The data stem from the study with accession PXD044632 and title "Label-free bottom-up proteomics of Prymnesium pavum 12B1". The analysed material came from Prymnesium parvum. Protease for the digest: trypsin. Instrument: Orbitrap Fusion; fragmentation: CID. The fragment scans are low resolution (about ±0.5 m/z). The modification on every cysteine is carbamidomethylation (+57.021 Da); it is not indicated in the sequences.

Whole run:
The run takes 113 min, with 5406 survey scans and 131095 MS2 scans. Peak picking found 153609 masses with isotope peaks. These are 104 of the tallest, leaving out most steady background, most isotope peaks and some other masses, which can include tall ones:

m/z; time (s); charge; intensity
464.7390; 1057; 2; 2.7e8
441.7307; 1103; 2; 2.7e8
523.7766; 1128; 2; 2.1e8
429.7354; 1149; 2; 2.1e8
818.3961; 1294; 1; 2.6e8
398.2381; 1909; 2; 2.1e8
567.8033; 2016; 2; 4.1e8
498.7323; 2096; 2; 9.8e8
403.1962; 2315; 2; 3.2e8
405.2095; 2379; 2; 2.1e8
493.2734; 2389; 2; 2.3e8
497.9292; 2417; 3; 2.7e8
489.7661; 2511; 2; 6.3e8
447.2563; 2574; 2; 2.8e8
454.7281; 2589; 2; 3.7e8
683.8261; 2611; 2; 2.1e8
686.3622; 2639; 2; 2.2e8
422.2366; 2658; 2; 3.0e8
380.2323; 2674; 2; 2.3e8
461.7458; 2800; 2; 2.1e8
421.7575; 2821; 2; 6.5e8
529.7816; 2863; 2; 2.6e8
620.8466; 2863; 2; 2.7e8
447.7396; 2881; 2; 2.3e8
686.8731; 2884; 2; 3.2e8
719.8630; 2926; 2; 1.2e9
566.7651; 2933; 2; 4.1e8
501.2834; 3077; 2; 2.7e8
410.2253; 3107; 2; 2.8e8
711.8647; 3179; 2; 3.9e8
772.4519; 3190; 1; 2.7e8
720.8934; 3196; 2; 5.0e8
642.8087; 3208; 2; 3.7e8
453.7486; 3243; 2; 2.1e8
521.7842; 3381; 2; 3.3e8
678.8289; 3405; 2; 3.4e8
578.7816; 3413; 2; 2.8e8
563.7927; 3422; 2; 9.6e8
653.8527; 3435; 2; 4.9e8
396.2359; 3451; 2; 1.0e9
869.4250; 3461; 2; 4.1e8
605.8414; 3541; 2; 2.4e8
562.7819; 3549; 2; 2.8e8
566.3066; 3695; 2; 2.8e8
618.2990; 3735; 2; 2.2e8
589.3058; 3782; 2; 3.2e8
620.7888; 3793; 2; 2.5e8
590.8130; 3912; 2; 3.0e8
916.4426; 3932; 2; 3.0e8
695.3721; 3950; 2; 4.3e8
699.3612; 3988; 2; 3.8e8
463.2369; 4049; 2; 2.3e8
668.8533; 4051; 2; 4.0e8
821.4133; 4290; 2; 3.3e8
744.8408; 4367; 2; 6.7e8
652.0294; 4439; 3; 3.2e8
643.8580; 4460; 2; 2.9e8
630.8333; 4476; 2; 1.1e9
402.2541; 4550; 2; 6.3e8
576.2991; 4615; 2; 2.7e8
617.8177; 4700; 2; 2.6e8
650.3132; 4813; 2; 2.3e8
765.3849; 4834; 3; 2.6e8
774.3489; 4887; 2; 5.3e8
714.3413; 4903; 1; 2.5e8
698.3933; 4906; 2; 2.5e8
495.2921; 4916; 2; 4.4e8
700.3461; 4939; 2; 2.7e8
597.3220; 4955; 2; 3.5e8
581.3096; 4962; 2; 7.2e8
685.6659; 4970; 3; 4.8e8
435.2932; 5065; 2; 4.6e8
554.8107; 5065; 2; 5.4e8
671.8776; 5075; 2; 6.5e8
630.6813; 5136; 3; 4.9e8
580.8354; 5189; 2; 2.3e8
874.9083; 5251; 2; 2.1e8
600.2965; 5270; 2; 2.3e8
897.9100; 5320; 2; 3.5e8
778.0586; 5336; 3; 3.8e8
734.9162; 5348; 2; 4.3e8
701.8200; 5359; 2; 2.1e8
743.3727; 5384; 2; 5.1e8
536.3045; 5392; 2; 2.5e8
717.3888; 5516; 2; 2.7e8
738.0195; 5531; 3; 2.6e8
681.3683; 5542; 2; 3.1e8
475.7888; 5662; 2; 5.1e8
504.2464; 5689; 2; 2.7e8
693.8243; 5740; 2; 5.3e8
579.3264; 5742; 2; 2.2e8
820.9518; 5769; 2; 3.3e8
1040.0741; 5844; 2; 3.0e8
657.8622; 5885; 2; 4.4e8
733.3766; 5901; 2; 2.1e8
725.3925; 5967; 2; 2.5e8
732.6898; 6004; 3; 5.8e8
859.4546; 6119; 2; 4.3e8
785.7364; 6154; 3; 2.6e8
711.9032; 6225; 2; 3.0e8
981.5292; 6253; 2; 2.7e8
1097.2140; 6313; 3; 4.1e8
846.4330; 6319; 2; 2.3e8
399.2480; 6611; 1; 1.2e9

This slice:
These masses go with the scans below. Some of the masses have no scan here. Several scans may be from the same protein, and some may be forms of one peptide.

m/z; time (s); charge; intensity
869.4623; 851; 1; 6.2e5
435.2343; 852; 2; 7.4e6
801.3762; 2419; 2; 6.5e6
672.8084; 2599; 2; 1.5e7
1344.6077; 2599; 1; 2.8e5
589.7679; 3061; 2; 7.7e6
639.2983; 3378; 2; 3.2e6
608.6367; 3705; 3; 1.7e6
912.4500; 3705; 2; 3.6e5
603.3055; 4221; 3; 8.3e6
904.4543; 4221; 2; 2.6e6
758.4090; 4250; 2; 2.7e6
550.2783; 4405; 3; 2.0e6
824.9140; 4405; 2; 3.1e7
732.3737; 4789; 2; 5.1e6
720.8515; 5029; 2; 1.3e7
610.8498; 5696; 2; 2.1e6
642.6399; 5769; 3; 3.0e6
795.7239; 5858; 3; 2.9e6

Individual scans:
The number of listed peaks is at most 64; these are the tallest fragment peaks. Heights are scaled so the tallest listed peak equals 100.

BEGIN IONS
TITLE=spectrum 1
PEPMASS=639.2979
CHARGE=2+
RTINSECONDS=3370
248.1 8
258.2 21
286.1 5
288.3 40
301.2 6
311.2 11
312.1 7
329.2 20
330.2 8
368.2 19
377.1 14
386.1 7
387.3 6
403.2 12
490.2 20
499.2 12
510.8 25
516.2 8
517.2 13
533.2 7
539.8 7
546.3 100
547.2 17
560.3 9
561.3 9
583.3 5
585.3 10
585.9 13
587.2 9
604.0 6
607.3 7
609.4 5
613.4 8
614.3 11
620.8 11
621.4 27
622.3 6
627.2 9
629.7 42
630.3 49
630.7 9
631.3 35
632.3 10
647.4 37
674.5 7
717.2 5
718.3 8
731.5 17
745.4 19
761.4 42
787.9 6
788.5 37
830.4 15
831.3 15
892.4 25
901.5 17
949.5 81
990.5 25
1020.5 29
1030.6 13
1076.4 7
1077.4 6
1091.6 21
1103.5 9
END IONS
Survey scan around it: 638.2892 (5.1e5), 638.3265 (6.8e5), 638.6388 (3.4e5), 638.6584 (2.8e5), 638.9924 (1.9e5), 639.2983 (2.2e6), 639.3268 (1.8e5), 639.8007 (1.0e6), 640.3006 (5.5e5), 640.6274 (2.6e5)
Candidate: SVAAGMNPM(ox)DLR
Reliability: 98%
Peak identities:
m/z 258.2: b(3)
m/z 288.3: y(2)
m/z 301.2: a(4)
m/z 311.2: b(4)-H2O
m/z 329.2: b(4)
m/z 368.2: b(5)-H2O
m/z 403.2: y(3)
m/z 499.2: b(6)-H2O
m/z 510.8: y(9) 2+
m/z 517.2: b(6)
m/z 533.2: y(4)-NH3
m/z 546.3: y(10) 2+
m/z 613.4: b(7)-H2O
m/z 614.3: b(7)-NH3
m/z 630.3: p-H2O 2+
m/z 647.4: y(5)
m/z 761.4: y(6)
m/z 892.4: y(7)
m/z 949.5: y(8)
m/z 990.5: b(10)
m/z 1020.5: y(9)
m/z 1091.6: y(10)
m/z 1103.5: b(11)

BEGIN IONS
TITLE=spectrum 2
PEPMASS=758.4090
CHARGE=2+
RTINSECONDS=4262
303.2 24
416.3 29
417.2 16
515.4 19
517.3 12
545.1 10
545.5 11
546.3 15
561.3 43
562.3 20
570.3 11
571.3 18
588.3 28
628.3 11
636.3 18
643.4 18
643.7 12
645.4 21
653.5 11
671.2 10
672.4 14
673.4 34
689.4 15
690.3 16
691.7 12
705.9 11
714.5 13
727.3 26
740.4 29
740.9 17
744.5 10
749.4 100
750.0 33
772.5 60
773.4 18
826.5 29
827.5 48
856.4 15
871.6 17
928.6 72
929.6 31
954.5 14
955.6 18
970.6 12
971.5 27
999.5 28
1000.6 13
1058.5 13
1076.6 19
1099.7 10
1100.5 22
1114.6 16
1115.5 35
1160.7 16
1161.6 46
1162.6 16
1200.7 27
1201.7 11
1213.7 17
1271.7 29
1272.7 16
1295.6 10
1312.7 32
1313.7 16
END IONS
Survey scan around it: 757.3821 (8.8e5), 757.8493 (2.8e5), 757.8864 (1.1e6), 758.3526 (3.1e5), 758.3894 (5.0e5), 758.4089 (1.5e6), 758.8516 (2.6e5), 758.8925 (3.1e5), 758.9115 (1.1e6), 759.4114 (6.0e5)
Candidate: MIASNAGVEGAVIVGK
Reliability: 99%
Peak identities:
m/z 303.2: y(3)
m/z 416.3: y(4)
m/z 515.4: y(5)
m/z 517.3: b(5)
m/z 570.3: b(6)-H2O
m/z 571.3: b(6)-NH3
m/z 588.3: b(6)
m/z 628.3: b(7)-NH3
m/z 636.3: y(14) 2+
m/z 643.4: y(7)
m/z 645.4: b(7)
m/z 727.3: b(8)-NH3
m/z 744.5: b(8)
m/z 749.4: p-H2O 2+
m/z 772.5: y(8)
m/z 773.4: y(8) isotope
m/z 856.4: b(9)-NH3
m/z 871.6: y(9)
m/z 928.6: y(10)
m/z 929.6: y(10) isotope
m/z 999.5: y(11)
m/z 1000.6: y(11) isotope
m/z 1100.5: b(12)
m/z 1200.7: y(13)
m/z 1201.7: y(13) isotope
m/z 1213.7: b(13)
m/z 1271.7: y(14)
m/z 1272.7: y(14) isotope
m/z 1295.6: b(14)-NH3
m/z 1312.7: b(14)
m/z 1313.7: b(14) isotope

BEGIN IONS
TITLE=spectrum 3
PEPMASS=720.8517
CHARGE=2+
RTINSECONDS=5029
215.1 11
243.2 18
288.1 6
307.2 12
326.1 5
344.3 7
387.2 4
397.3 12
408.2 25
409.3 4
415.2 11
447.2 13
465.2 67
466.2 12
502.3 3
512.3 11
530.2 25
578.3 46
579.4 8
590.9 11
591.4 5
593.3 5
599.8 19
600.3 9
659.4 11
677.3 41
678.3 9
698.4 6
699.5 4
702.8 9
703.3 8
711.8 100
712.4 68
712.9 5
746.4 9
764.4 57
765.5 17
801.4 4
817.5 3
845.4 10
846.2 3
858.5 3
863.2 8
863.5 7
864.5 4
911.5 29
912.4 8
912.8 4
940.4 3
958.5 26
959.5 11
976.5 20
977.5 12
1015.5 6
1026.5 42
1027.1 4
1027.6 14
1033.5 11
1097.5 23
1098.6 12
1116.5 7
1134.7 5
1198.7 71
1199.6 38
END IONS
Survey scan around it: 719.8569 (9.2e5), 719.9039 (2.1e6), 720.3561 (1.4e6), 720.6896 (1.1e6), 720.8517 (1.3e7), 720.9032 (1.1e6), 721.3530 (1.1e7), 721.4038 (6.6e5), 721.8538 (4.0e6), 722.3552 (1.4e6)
Candidate: LETADFSVLGTCK
Reliability: 99%
Peak identities:
m/z 215.1: a(2)
m/z 243.2: b(2)
m/z 307.2: y(2)
m/z 326.1: b(3)-H2O
m/z 344.3: b(3)
m/z 387.2: a(4)
m/z 397.3: b(4)-H2O
m/z 408.2: y(3)
m/z 409.3: y(3) isotope
m/z 415.2: b(4)
m/z 447.2: y(4)-H2O or y(8)-H2O 2+
m/z 465.2: y(4)
m/z 466.2: y(4) isotope
m/z 502.3: a(5)
m/z 512.3: b(5)-H2O
m/z 530.2: b(5)
m/z 578.3: y(5)
m/z 579.4: y(5) isotope
m/z 590.9: y(11)-H2O 2+
m/z 599.8: y(11) 2+
m/z 659.4: y(6)-H2O or b(6)-H2O
m/z 677.3: y(6) or b(6)
m/z 711.8: p-H2O 2+
m/z 746.4: b(7)-H2O or y(7)-H2O
m/z 764.4: y(7)
m/z 765.5: y(7) isotope
m/z 845.4: b(8)-H2O
m/z 863.5: b(8)
m/z 864.5: b(8) isotope
m/z 911.5: y(8)
m/z 912.4: y(8) isotope
m/z 958.5: b(9)-H2O
m/z 959.5: b(9)-H2O isotope
m/z 976.5: b(9)
m/z 977.5: b(9) isotope
m/z 1015.5: b(10)-H2O
m/z 1026.5: y(9)
m/z 1033.5: b(10)
m/z 1097.5: y(10)
m/z 1098.6: y(10) isotope
m/z 1116.5: b(11)-H2O
m/z 1134.7: b(11)
m/z 1198.7: y(11)
m/z 1199.6: y(11) isotope

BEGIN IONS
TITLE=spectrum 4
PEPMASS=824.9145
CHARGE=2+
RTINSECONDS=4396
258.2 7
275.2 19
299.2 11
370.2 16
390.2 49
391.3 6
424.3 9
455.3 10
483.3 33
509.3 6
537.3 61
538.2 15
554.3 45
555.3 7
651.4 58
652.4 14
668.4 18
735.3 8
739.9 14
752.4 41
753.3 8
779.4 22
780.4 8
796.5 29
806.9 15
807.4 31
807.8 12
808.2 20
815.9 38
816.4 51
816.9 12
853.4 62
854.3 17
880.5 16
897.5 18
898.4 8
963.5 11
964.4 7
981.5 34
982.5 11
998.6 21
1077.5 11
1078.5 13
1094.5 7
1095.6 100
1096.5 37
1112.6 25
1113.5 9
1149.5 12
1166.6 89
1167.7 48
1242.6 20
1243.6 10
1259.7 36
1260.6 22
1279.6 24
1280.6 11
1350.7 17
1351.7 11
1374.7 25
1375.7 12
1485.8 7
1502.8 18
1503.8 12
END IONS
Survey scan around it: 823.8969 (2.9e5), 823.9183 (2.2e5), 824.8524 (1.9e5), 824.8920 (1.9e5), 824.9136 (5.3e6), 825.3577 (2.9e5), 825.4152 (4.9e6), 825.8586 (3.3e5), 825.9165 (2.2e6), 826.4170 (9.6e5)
Candidate: GLQALANQTTNFDQK
Reliability: 99%
Peak identities:
m/z 258.2: y(2)-NH3
m/z 275.2: y(2)
m/z 299.2: b(3)
m/z 370.2: b(4)
m/z 390.2: y(3)
m/z 391.3: y(3) isotope
m/z 455.3: a(5)
m/z 483.3: b(5)
m/z 537.3: y(4)
m/z 538.2: y(4) isotope
m/z 554.3: b(6)
m/z 555.3: b(6) isotope
m/z 651.4: y(5)
m/z 652.4: y(5) isotope
m/z 668.4: b(7)
m/z 735.3: y(6)-NH3
m/z 739.9: y(13) 2+
m/z 752.4: y(6)
m/z 753.3: y(6) isotope
m/z 779.4: b(8)-NH3
m/z 780.4: b(8)-NH3 isotope
m/z 796.5: b(8)
m/z 815.9: p-H2O 2+
m/z 853.4: y(7)
m/z 854.3: y(7) isotope
m/z 880.5: b(9)-NH3
m/z 897.5: b(9)
m/z 898.4: b(9) isotope
m/z 963.5: y(8)-H2O
m/z 981.5: y(8)
m/z 982.5: y(8) isotope
m/z 998.6: b(10)
m/z 1077.5: y(9)-H2O
m/z 1078.5: y(9)-NH3
m/z 1094.5: b(11)-H2O
m/z 1095.6: y(9)
m/z 1096.5: y(9) isotope
m/z 1112.6: b(11)
m/z 1113.5: b(11) isotope
m/z 1149.5: y(10)-NH3
m/z 1166.6: y(10)
m/z 1167.7: y(10) isotope
m/z 1242.6: b(12)-NH3
m/z 1243.6: b(12)-NH3 isotope
m/z 1259.7: b(12)
m/z 1260.6: b(12) isotope
m/z 1279.6: y(11)
m/z 1280.6: y(11) isotope
m/z 1350.7: y(12)
m/z 1351.7: y(12) isotope
m/z 1374.7: b(13)
m/z 1375.7: b(13) isotope
m/z 1485.8: b(14)-NH3
m/z 1502.8: b(14)
m/z 1503.8: b(14) isotope

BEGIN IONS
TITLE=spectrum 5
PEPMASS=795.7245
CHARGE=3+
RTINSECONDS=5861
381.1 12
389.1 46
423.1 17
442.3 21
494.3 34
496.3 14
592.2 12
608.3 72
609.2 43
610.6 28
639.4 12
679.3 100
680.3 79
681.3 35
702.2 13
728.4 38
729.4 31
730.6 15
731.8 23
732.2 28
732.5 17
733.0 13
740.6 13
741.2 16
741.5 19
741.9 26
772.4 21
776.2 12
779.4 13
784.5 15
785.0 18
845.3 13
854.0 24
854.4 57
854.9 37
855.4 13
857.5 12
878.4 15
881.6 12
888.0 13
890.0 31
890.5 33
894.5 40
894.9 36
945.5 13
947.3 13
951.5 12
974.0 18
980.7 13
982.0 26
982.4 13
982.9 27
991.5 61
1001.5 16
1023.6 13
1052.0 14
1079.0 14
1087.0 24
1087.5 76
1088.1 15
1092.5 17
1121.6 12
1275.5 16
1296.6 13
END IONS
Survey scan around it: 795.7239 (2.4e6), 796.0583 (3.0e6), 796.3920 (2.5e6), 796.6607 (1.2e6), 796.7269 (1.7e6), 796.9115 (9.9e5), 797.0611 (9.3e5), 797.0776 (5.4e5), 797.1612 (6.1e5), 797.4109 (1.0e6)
Candidate: NVATISANSDHAIGELIANAM(ox)EK
Reliability: 90%
Peak identities:
m/z 423.1: y(3)
m/z 494.3: y(4)
m/z 608.3: y(5)
m/z 679.3: y(6)
m/z 741.2: b(15) 2+
m/z 854.4: b(17) 2+
m/z 945.5: a(10)
m/z 982.0: b(20) 2+
m/z 1087.0: y(21) 2+
m/z 1092.5: b(11)-H2O
m/z 1275.5: y(12)

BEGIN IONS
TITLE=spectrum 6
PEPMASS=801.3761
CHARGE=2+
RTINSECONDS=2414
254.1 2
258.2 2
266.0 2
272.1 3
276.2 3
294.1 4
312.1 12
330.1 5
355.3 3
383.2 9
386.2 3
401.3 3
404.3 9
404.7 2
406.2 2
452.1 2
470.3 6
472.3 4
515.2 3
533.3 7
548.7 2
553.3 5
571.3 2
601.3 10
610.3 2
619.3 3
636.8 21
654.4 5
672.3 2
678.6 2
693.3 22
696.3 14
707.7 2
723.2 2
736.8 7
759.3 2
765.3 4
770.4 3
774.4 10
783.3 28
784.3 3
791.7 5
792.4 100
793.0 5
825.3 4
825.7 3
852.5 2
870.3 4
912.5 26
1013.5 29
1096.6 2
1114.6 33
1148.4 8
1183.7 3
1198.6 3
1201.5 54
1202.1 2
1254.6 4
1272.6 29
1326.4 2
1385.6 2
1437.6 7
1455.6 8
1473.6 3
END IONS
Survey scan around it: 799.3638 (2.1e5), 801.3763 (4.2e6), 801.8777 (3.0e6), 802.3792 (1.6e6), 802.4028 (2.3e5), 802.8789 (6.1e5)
Candidate: ESIASTTSEYEKEK
Reliability: 99%
Peak identities:
m/z 258.2: y(2)-H2O
m/z 276.2: y(2)
m/z 312.1: b(3)-H2O
m/z 330.1: b(3)
m/z 383.2: b(4)-H2O
m/z 386.2: y(3)-H2O
m/z 401.3: b(4)
m/z 404.3: y(3)
m/z 470.3: b(5)-H2O
m/z 533.3: y(4)
m/z 571.3: b(6)-H2O
m/z 601.3: y(10) 2+
m/z 636.8: y(11) 2+
m/z 672.3: b(7)-H2O
m/z 693.3: y(12) 2+
m/z 696.3: y(5)
m/z 759.3: b(8)-H2O
m/z 792.4: p-H2O 2+
m/z 825.3: y(6)
m/z 912.5: y(7)
m/z 1013.5: y(8)
m/z 1096.6: y(9)-H2O
m/z 1114.6: y(9)
m/z 1183.7: y(10)-H2O
m/z 1198.6: b(11)
m/z 1201.5: y(10)
m/z 1254.6: y(11)-H2O
m/z 1272.6: y(11)
m/z 1385.6: y(12)
m/z 1437.6: b(13)-H2O
m/z 1455.6: b(13)

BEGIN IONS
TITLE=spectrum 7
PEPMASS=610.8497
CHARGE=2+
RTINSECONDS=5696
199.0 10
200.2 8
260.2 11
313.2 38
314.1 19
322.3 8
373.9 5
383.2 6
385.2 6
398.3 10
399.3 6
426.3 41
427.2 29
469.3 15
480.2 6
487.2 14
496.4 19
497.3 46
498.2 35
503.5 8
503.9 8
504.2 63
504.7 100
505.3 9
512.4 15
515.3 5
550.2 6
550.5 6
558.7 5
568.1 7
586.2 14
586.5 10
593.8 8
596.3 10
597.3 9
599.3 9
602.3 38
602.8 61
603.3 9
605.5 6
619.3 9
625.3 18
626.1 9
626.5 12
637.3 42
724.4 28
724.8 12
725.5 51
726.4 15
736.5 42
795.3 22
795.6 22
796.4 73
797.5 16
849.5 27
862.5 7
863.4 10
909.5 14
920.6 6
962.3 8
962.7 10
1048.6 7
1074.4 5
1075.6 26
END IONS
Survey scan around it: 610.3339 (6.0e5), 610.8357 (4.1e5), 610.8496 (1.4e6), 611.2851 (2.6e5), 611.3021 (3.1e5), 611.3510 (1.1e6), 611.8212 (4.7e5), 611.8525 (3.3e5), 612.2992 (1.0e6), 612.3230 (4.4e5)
Candidate: (fo)-GINLAVEHVLK
Reliability: 85%
Peak identities:
m/z 199.0: b(2)
m/z 260.2: y(2)
m/z 313.2: b(3)
m/z 398.3: a(4) or y(7) 2+
m/z 426.3: b(4)
m/z 480.2: b(5)-NH3
m/z 496.4: y(4)
m/z 497.3: b(5)
m/z 596.3: b(6)
m/z 602.3: p-H2O 2+
m/z 602.8: p-NH3 2+
m/z 625.3: y(5)
m/z 626.1: y(5) isotope
m/z 724.4: y(6)
m/z 725.5: b(7)
m/z 726.4: b(7) isotope
m/z 795.3: y(7)
m/z 862.5: b(8)
m/z 1074.4: b(10)

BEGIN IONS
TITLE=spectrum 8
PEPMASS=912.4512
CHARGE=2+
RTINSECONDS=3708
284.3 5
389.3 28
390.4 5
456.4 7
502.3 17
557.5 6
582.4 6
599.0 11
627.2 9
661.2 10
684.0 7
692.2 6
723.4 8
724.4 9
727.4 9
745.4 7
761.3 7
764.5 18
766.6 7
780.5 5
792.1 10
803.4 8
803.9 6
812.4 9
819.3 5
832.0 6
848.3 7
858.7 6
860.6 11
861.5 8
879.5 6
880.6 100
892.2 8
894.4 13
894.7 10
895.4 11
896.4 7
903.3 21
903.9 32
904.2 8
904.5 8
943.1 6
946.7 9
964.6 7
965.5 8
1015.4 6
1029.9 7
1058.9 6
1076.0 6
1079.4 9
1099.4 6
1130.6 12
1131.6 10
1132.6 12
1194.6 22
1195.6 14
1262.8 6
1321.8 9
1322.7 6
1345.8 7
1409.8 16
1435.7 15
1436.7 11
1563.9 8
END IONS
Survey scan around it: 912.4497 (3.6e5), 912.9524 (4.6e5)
Candidate: SITISKDDTVM(ox)LDGAGGK
Reliability: 99%
Peak identities:
m/z 284.3: b(3)-H2O
m/z 389.3: y(5)
m/z 390.4: y(5) isotope
m/z 502.3: b(5)
m/z 727.4: b(7)-H2O
m/z 745.4: b(7)
m/z 764.5: y(8)
m/z 803.4: y(16)-H2O 2+
m/z 812.4: y(16) 2+
m/z 860.6: b(8)
m/z 861.5: b(8) isotope
m/z 903.9: p-H2O 2+
m/z 964.6: y(10)
m/z 1079.4: y(11)
m/z 1194.6: y(12)
m/z 1195.6: y(12) isotope
m/z 1409.8: y(14)
m/z 1435.7: b(13)
m/z 1436.7: b(13) isotope
m/z 1563.9: b(15)

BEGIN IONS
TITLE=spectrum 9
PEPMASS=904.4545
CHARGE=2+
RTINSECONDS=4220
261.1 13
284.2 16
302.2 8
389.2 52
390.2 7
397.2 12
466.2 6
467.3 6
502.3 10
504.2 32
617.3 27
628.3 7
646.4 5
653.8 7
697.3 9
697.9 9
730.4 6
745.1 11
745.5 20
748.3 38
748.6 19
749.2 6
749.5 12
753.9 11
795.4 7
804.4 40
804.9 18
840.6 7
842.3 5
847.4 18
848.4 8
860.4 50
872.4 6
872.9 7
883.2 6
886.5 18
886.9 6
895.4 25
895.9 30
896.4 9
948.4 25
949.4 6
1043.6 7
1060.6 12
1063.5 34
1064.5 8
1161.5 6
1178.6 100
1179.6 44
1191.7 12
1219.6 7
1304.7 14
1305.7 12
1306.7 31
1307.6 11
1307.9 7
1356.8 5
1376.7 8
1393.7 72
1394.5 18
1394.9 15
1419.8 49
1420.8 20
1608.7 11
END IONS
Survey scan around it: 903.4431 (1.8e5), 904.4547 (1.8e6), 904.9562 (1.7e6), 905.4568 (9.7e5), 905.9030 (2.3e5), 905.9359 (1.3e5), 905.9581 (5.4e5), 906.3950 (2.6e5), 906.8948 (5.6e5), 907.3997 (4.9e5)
Relative to scan 8, the neutral mass is about 15.99 Da lighter. Shared peaks include that scan's b(5), b(7), b(8) and y(5). Moved by the same mass: scan 8's b(13) to 1419.8, y(8) to 748.3, y(10) to 948.4, y(11) to 1063.5, y(12) to 1178.6.
Candidate: SITISKDDTVMLDGAGGK
Reliability: 99%
Peak identities:
m/z 261.1: y(3)
m/z 284.2: b(3)-H2O
m/z 302.2: b(3)
m/z 389.2: y(5)
m/z 390.2: y(5) isotope
m/z 397.2: b(4)-H2O
m/z 502.3: b(5)
m/z 504.2: y(6)
m/z 617.3: y(7)
m/z 653.8: y(13) 2+
m/z 697.3: y(14) 2+
m/z 730.4: y(8)-H2O
m/z 745.1: y(15)-H2O 2+
m/z 745.5: b(7)
m/z 748.3: y(8)
m/z 753.9: y(15) 2+
m/z 795.4: y(16)-H2O 2+
m/z 804.4: y(16) 2+
m/z 842.3: b(8)-H2O
m/z 847.4: y(9)
m/z 848.4: y(9) isotope
m/z 860.4: b(8)
m/z 895.9: p-H2O 2+
m/z 948.4: y(10)
m/z 949.4: y(10) isotope
m/z 1043.6: b(10)-NH3
m/z 1060.6: b(10)
m/z 1063.5: y(11)
m/z 1064.5: y(11) isotope
m/z 1161.5: y(12)-NH3
m/z 1178.6: y(12)
m/z 1179.6: y(12) isotope
m/z 1191.7: b(11)
m/z 1304.7: b(12)
m/z 1305.7: b(12) isotope
m/z 1306.7: y(13)
m/z 1307.6: y(13) isotope
m/z 1376.7: y(14)-NH3
m/z 1393.7: y(14)
m/z 1394.5: y(14) isotope
m/z 1419.8: b(13)
m/z 1420.8: b(13) isotope

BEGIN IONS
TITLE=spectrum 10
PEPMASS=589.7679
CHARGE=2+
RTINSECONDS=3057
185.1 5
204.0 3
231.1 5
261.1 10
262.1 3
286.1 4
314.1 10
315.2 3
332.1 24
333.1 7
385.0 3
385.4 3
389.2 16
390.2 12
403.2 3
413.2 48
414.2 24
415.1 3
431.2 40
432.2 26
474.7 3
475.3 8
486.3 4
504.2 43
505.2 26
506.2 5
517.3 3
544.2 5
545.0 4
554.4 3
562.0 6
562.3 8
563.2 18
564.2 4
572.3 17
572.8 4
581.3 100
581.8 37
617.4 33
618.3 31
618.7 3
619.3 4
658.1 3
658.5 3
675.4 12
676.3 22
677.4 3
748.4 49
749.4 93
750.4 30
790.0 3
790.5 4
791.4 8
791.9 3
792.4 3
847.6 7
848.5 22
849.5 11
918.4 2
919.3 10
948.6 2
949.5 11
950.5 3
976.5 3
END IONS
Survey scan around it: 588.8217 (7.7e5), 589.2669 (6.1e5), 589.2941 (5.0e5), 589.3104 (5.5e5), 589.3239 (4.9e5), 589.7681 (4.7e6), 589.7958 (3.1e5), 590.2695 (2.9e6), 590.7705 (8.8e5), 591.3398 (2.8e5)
Compared with scan 9, the neutral mass is about 629.37 Da lighter. Recurring here: that scan's y(3), y(5), y(6), y(7), y(8) and y(10). Moved by the same mass: that scan's b(8) to 231.1 (b(2) here), b(10) to 431.2 (b(4) here), b(11) to 562.3 (b(5) here), b(12) to 675.4 (b(6) here), b(13) to 790.5 (b(7) here).
Candidate: DDTVMLDGAGGK
Reliability: 99%
Peak identities:
m/z 231.1: b(2)
m/z 261.1: y(3)
m/z 314.1: b(3)-H2O or y(4)-H2O
m/z 332.1: b(3) or y(4)
m/z 389.2: y(5)
m/z 403.2: a(4)
m/z 413.2: b(4)-H2O
m/z 431.2: b(4)
m/z 474.7: y(10) 2+
m/z 486.3: y(6)-H2O
m/z 504.2: y(6)
m/z 544.2: b(5)-H2O
m/z 562.3: b(5)
m/z 617.4: y(7)
m/z 675.4: b(6)
m/z 748.4: y(8)
m/z 790.5: b(7)
m/z 918.4: b(9)
m/z 948.6: y(10)

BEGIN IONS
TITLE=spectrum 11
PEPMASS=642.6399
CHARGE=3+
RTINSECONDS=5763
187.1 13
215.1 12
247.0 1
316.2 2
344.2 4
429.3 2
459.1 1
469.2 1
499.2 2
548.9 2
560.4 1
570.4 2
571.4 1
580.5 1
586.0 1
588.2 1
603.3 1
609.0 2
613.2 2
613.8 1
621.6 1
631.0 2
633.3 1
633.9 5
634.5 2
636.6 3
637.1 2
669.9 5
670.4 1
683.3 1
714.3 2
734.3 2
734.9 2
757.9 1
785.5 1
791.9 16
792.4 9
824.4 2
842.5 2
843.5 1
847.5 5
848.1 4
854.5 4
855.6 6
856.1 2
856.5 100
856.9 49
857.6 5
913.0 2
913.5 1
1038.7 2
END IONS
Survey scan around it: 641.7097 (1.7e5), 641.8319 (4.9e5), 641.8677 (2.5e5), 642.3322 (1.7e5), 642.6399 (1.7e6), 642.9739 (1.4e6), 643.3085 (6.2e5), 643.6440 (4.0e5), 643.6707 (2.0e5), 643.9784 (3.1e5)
Candidate: TLEDELEVVEGM(ox)KFDR
Reliability: 99%
Peak identities:
m/z 187.1: a(2)
m/z 215.1: b(2)
m/z 316.2: a(3)
m/z 344.2: b(3)
m/z 548.9: y(9) 2+
m/z 613.2: y(10) 2+
m/z 669.9: y(11) 2+
m/z 734.3: y(12) 2+
m/z 791.9: y(13) 2+
m/z 847.5: y(14)-H2O 2+
m/z 856.5: y(14) 2+

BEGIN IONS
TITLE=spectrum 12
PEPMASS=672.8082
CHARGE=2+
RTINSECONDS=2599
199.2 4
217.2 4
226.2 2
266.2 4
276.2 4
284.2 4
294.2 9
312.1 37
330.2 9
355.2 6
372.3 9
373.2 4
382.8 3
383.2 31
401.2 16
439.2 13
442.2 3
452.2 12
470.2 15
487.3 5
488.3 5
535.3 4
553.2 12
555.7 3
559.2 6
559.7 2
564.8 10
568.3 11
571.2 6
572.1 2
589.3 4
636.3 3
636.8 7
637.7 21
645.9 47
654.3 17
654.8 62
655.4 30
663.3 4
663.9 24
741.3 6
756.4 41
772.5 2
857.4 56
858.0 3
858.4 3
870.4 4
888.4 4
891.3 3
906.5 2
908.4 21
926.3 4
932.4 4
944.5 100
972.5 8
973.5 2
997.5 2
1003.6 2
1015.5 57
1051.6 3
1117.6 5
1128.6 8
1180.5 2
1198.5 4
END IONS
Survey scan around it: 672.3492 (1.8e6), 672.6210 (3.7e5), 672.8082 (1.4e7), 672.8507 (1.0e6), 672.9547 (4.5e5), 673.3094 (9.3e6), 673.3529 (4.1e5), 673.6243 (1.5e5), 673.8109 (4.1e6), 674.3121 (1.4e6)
Against scan 6, the neutral mass is about 257.14 Da lighter. Shared peaks include that scan's b(3), b(4) and y(2). Shifted by that mass: that scan's y(5) to 439.2 (y(3) here), y(6) to 568.3 (y(4) here), y(7) to 655.4 (y(5) here), y(8) to 756.4 (y(6) here), y(9) to 857.4 (y(7) here).
Candidate: ESIASTTSEYEK
Reliability: 99%
Peak identities:
m/z 199.2: b(2)-H2O
m/z 217.2: b(2)
m/z 276.2: y(2)
m/z 312.1: b(3)-H2O
m/z 330.2: b(3)
m/z 383.2: b(4)-H2O
m/z 401.2: b(4)
m/z 439.2: y(3)
m/z 470.2: b(5)-H2O
m/z 488.3: b(5)
m/z 564.8: y(10) 2+
m/z 568.3: y(4)
m/z 571.2: b(6)-H2O
m/z 572.1: b(6)-H2O isotope
m/z 589.3: b(6)
m/z 655.4: y(5)
m/z 663.9: p-H2O 2+
m/z 756.4: y(6)
m/z 857.4: y(7)
m/z 888.4: b(9)-H2O
m/z 906.5: b(9)
m/z 944.5: y(8)
m/z 997.5: y(9)-H2O
m/z 1015.5: y(9)
m/z 1051.6: b(10)-H2O
m/z 1128.6: y(10)
m/z 1180.5: b(11)-H2O

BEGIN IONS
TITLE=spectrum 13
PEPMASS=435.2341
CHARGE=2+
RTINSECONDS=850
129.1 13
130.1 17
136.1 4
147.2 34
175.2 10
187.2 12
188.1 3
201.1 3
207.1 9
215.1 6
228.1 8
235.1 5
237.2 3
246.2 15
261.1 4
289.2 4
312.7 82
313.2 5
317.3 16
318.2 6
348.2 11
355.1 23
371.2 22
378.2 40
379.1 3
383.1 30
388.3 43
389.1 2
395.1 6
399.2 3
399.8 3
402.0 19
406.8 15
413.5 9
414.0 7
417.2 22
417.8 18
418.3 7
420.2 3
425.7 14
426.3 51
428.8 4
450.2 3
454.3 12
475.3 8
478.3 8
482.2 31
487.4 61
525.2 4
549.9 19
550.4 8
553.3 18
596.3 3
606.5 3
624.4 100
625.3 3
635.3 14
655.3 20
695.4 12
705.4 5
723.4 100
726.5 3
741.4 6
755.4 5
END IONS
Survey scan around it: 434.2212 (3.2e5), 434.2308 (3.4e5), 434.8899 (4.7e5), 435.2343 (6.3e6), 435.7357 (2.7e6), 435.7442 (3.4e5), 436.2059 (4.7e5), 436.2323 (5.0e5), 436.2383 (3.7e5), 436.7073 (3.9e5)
Candidate: GGMHVAAVK
Reliability: 99%
Peak identities:
m/z 129.1: y(1)-H2O
m/z 130.1: y(1)-NH3
m/z 147.2: y(1)
m/z 228.1: b(3)-H2O
m/z 246.2: y(2) or b(3)
m/z 312.7: y(6) 2+ or b(7) 2+
m/z 317.3: y(3)
m/z 355.1: a(4)
m/z 371.2: y(4)-NH3
m/z 378.2: y(7) 2+
m/z 383.1: b(4)
m/z 388.3: y(4)
m/z 389.1: y(4) isotope
m/z 406.8: y(8) 2+
m/z 426.3: p-H2O 2+
m/z 482.2: b(5)
m/z 487.4: y(5)
m/z 525.2: a(6)
m/z 553.3: b(6)
m/z 596.3: a(7)
m/z 624.4: y(6)
m/z 625.3: y(6) isotope
m/z 695.4: a(8)
m/z 705.4: b(8)-H2O
m/z 723.4: b(8)
m/z 755.4: y(7)

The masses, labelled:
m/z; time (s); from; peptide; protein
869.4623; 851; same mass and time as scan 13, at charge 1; GGMHVAAVK; Uncharacterized protein (A0AB34JW33)
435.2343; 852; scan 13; GGMHVAAVK; Uncharacterized protein (A0AB34JW33)
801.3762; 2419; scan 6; ESIASTTSEYEKEK; Uncharacterized protein (A0AB34JW33)
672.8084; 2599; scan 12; ESIASTTSEYEK; Uncharacterized protein (A0AB34JW33)
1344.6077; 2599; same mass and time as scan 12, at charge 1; ESIASTTSEYEK; Uncharacterized protein (A0AB34JW33)
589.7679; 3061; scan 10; DDTVMLDGAGGK; Uncharacterized protein (A0AB34JW33)
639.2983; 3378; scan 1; SVAAGMNPM(ox)DLR; Uncharacterized protein (A0AB34JW33)
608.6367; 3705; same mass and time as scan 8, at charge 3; SITISKDDTVM(ox)LDGAGGK; Uncharacterized protein (A0AB34JW33)
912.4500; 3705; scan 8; SITISKDDTVM(ox)LDGAGGK; Uncharacterized protein (A0AB34JW33)
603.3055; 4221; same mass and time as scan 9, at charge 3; SITISKDDTVMLDGAGGK; Uncharacterized protein (A0AB34JW33)
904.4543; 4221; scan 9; SITISKDDTVMLDGAGGK; Uncharacterized protein (A0AB34JW33)
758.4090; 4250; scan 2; MIASNAGVEGAVIVGK; Uncharacterized protein (A0AB34JW33)
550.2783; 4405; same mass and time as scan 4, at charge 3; GLQALANQTTNFDQK; Uncharacterized protein (A0AB34JW33)
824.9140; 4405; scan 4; GLQALANQTTNFDQK; Uncharacterized protein (A0AB34JW33)
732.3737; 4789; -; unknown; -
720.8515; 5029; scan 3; LETADFSVLGTCK; Uncharacterized protein (A0AB34JW33)
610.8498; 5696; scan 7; (fo)-GINLAVEHVLK; Uncharacterized protein (A0AB34JW33)
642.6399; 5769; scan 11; TLEDELEVVEGM(ox)KFDR; Uncharacterized protein (A0AB34JW33)
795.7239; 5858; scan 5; NVATISANSDHAIGELIANAM(ox)EK; Uncharacterized protein (A0AB34JW33)

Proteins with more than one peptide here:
- Scans 1, 2, 3, 4, 5, 6, 7, 8, 9, 10, 11, 12 and 13: 12 peptides of Uncharacterized protein (AB1Y20_020733, A0AB34JW33). These scans cover residues 128-139, 141-151, 168-190, 204-219, 291-299, 331-361, 373-386, 447-461 and 477-492 of its 572 residues.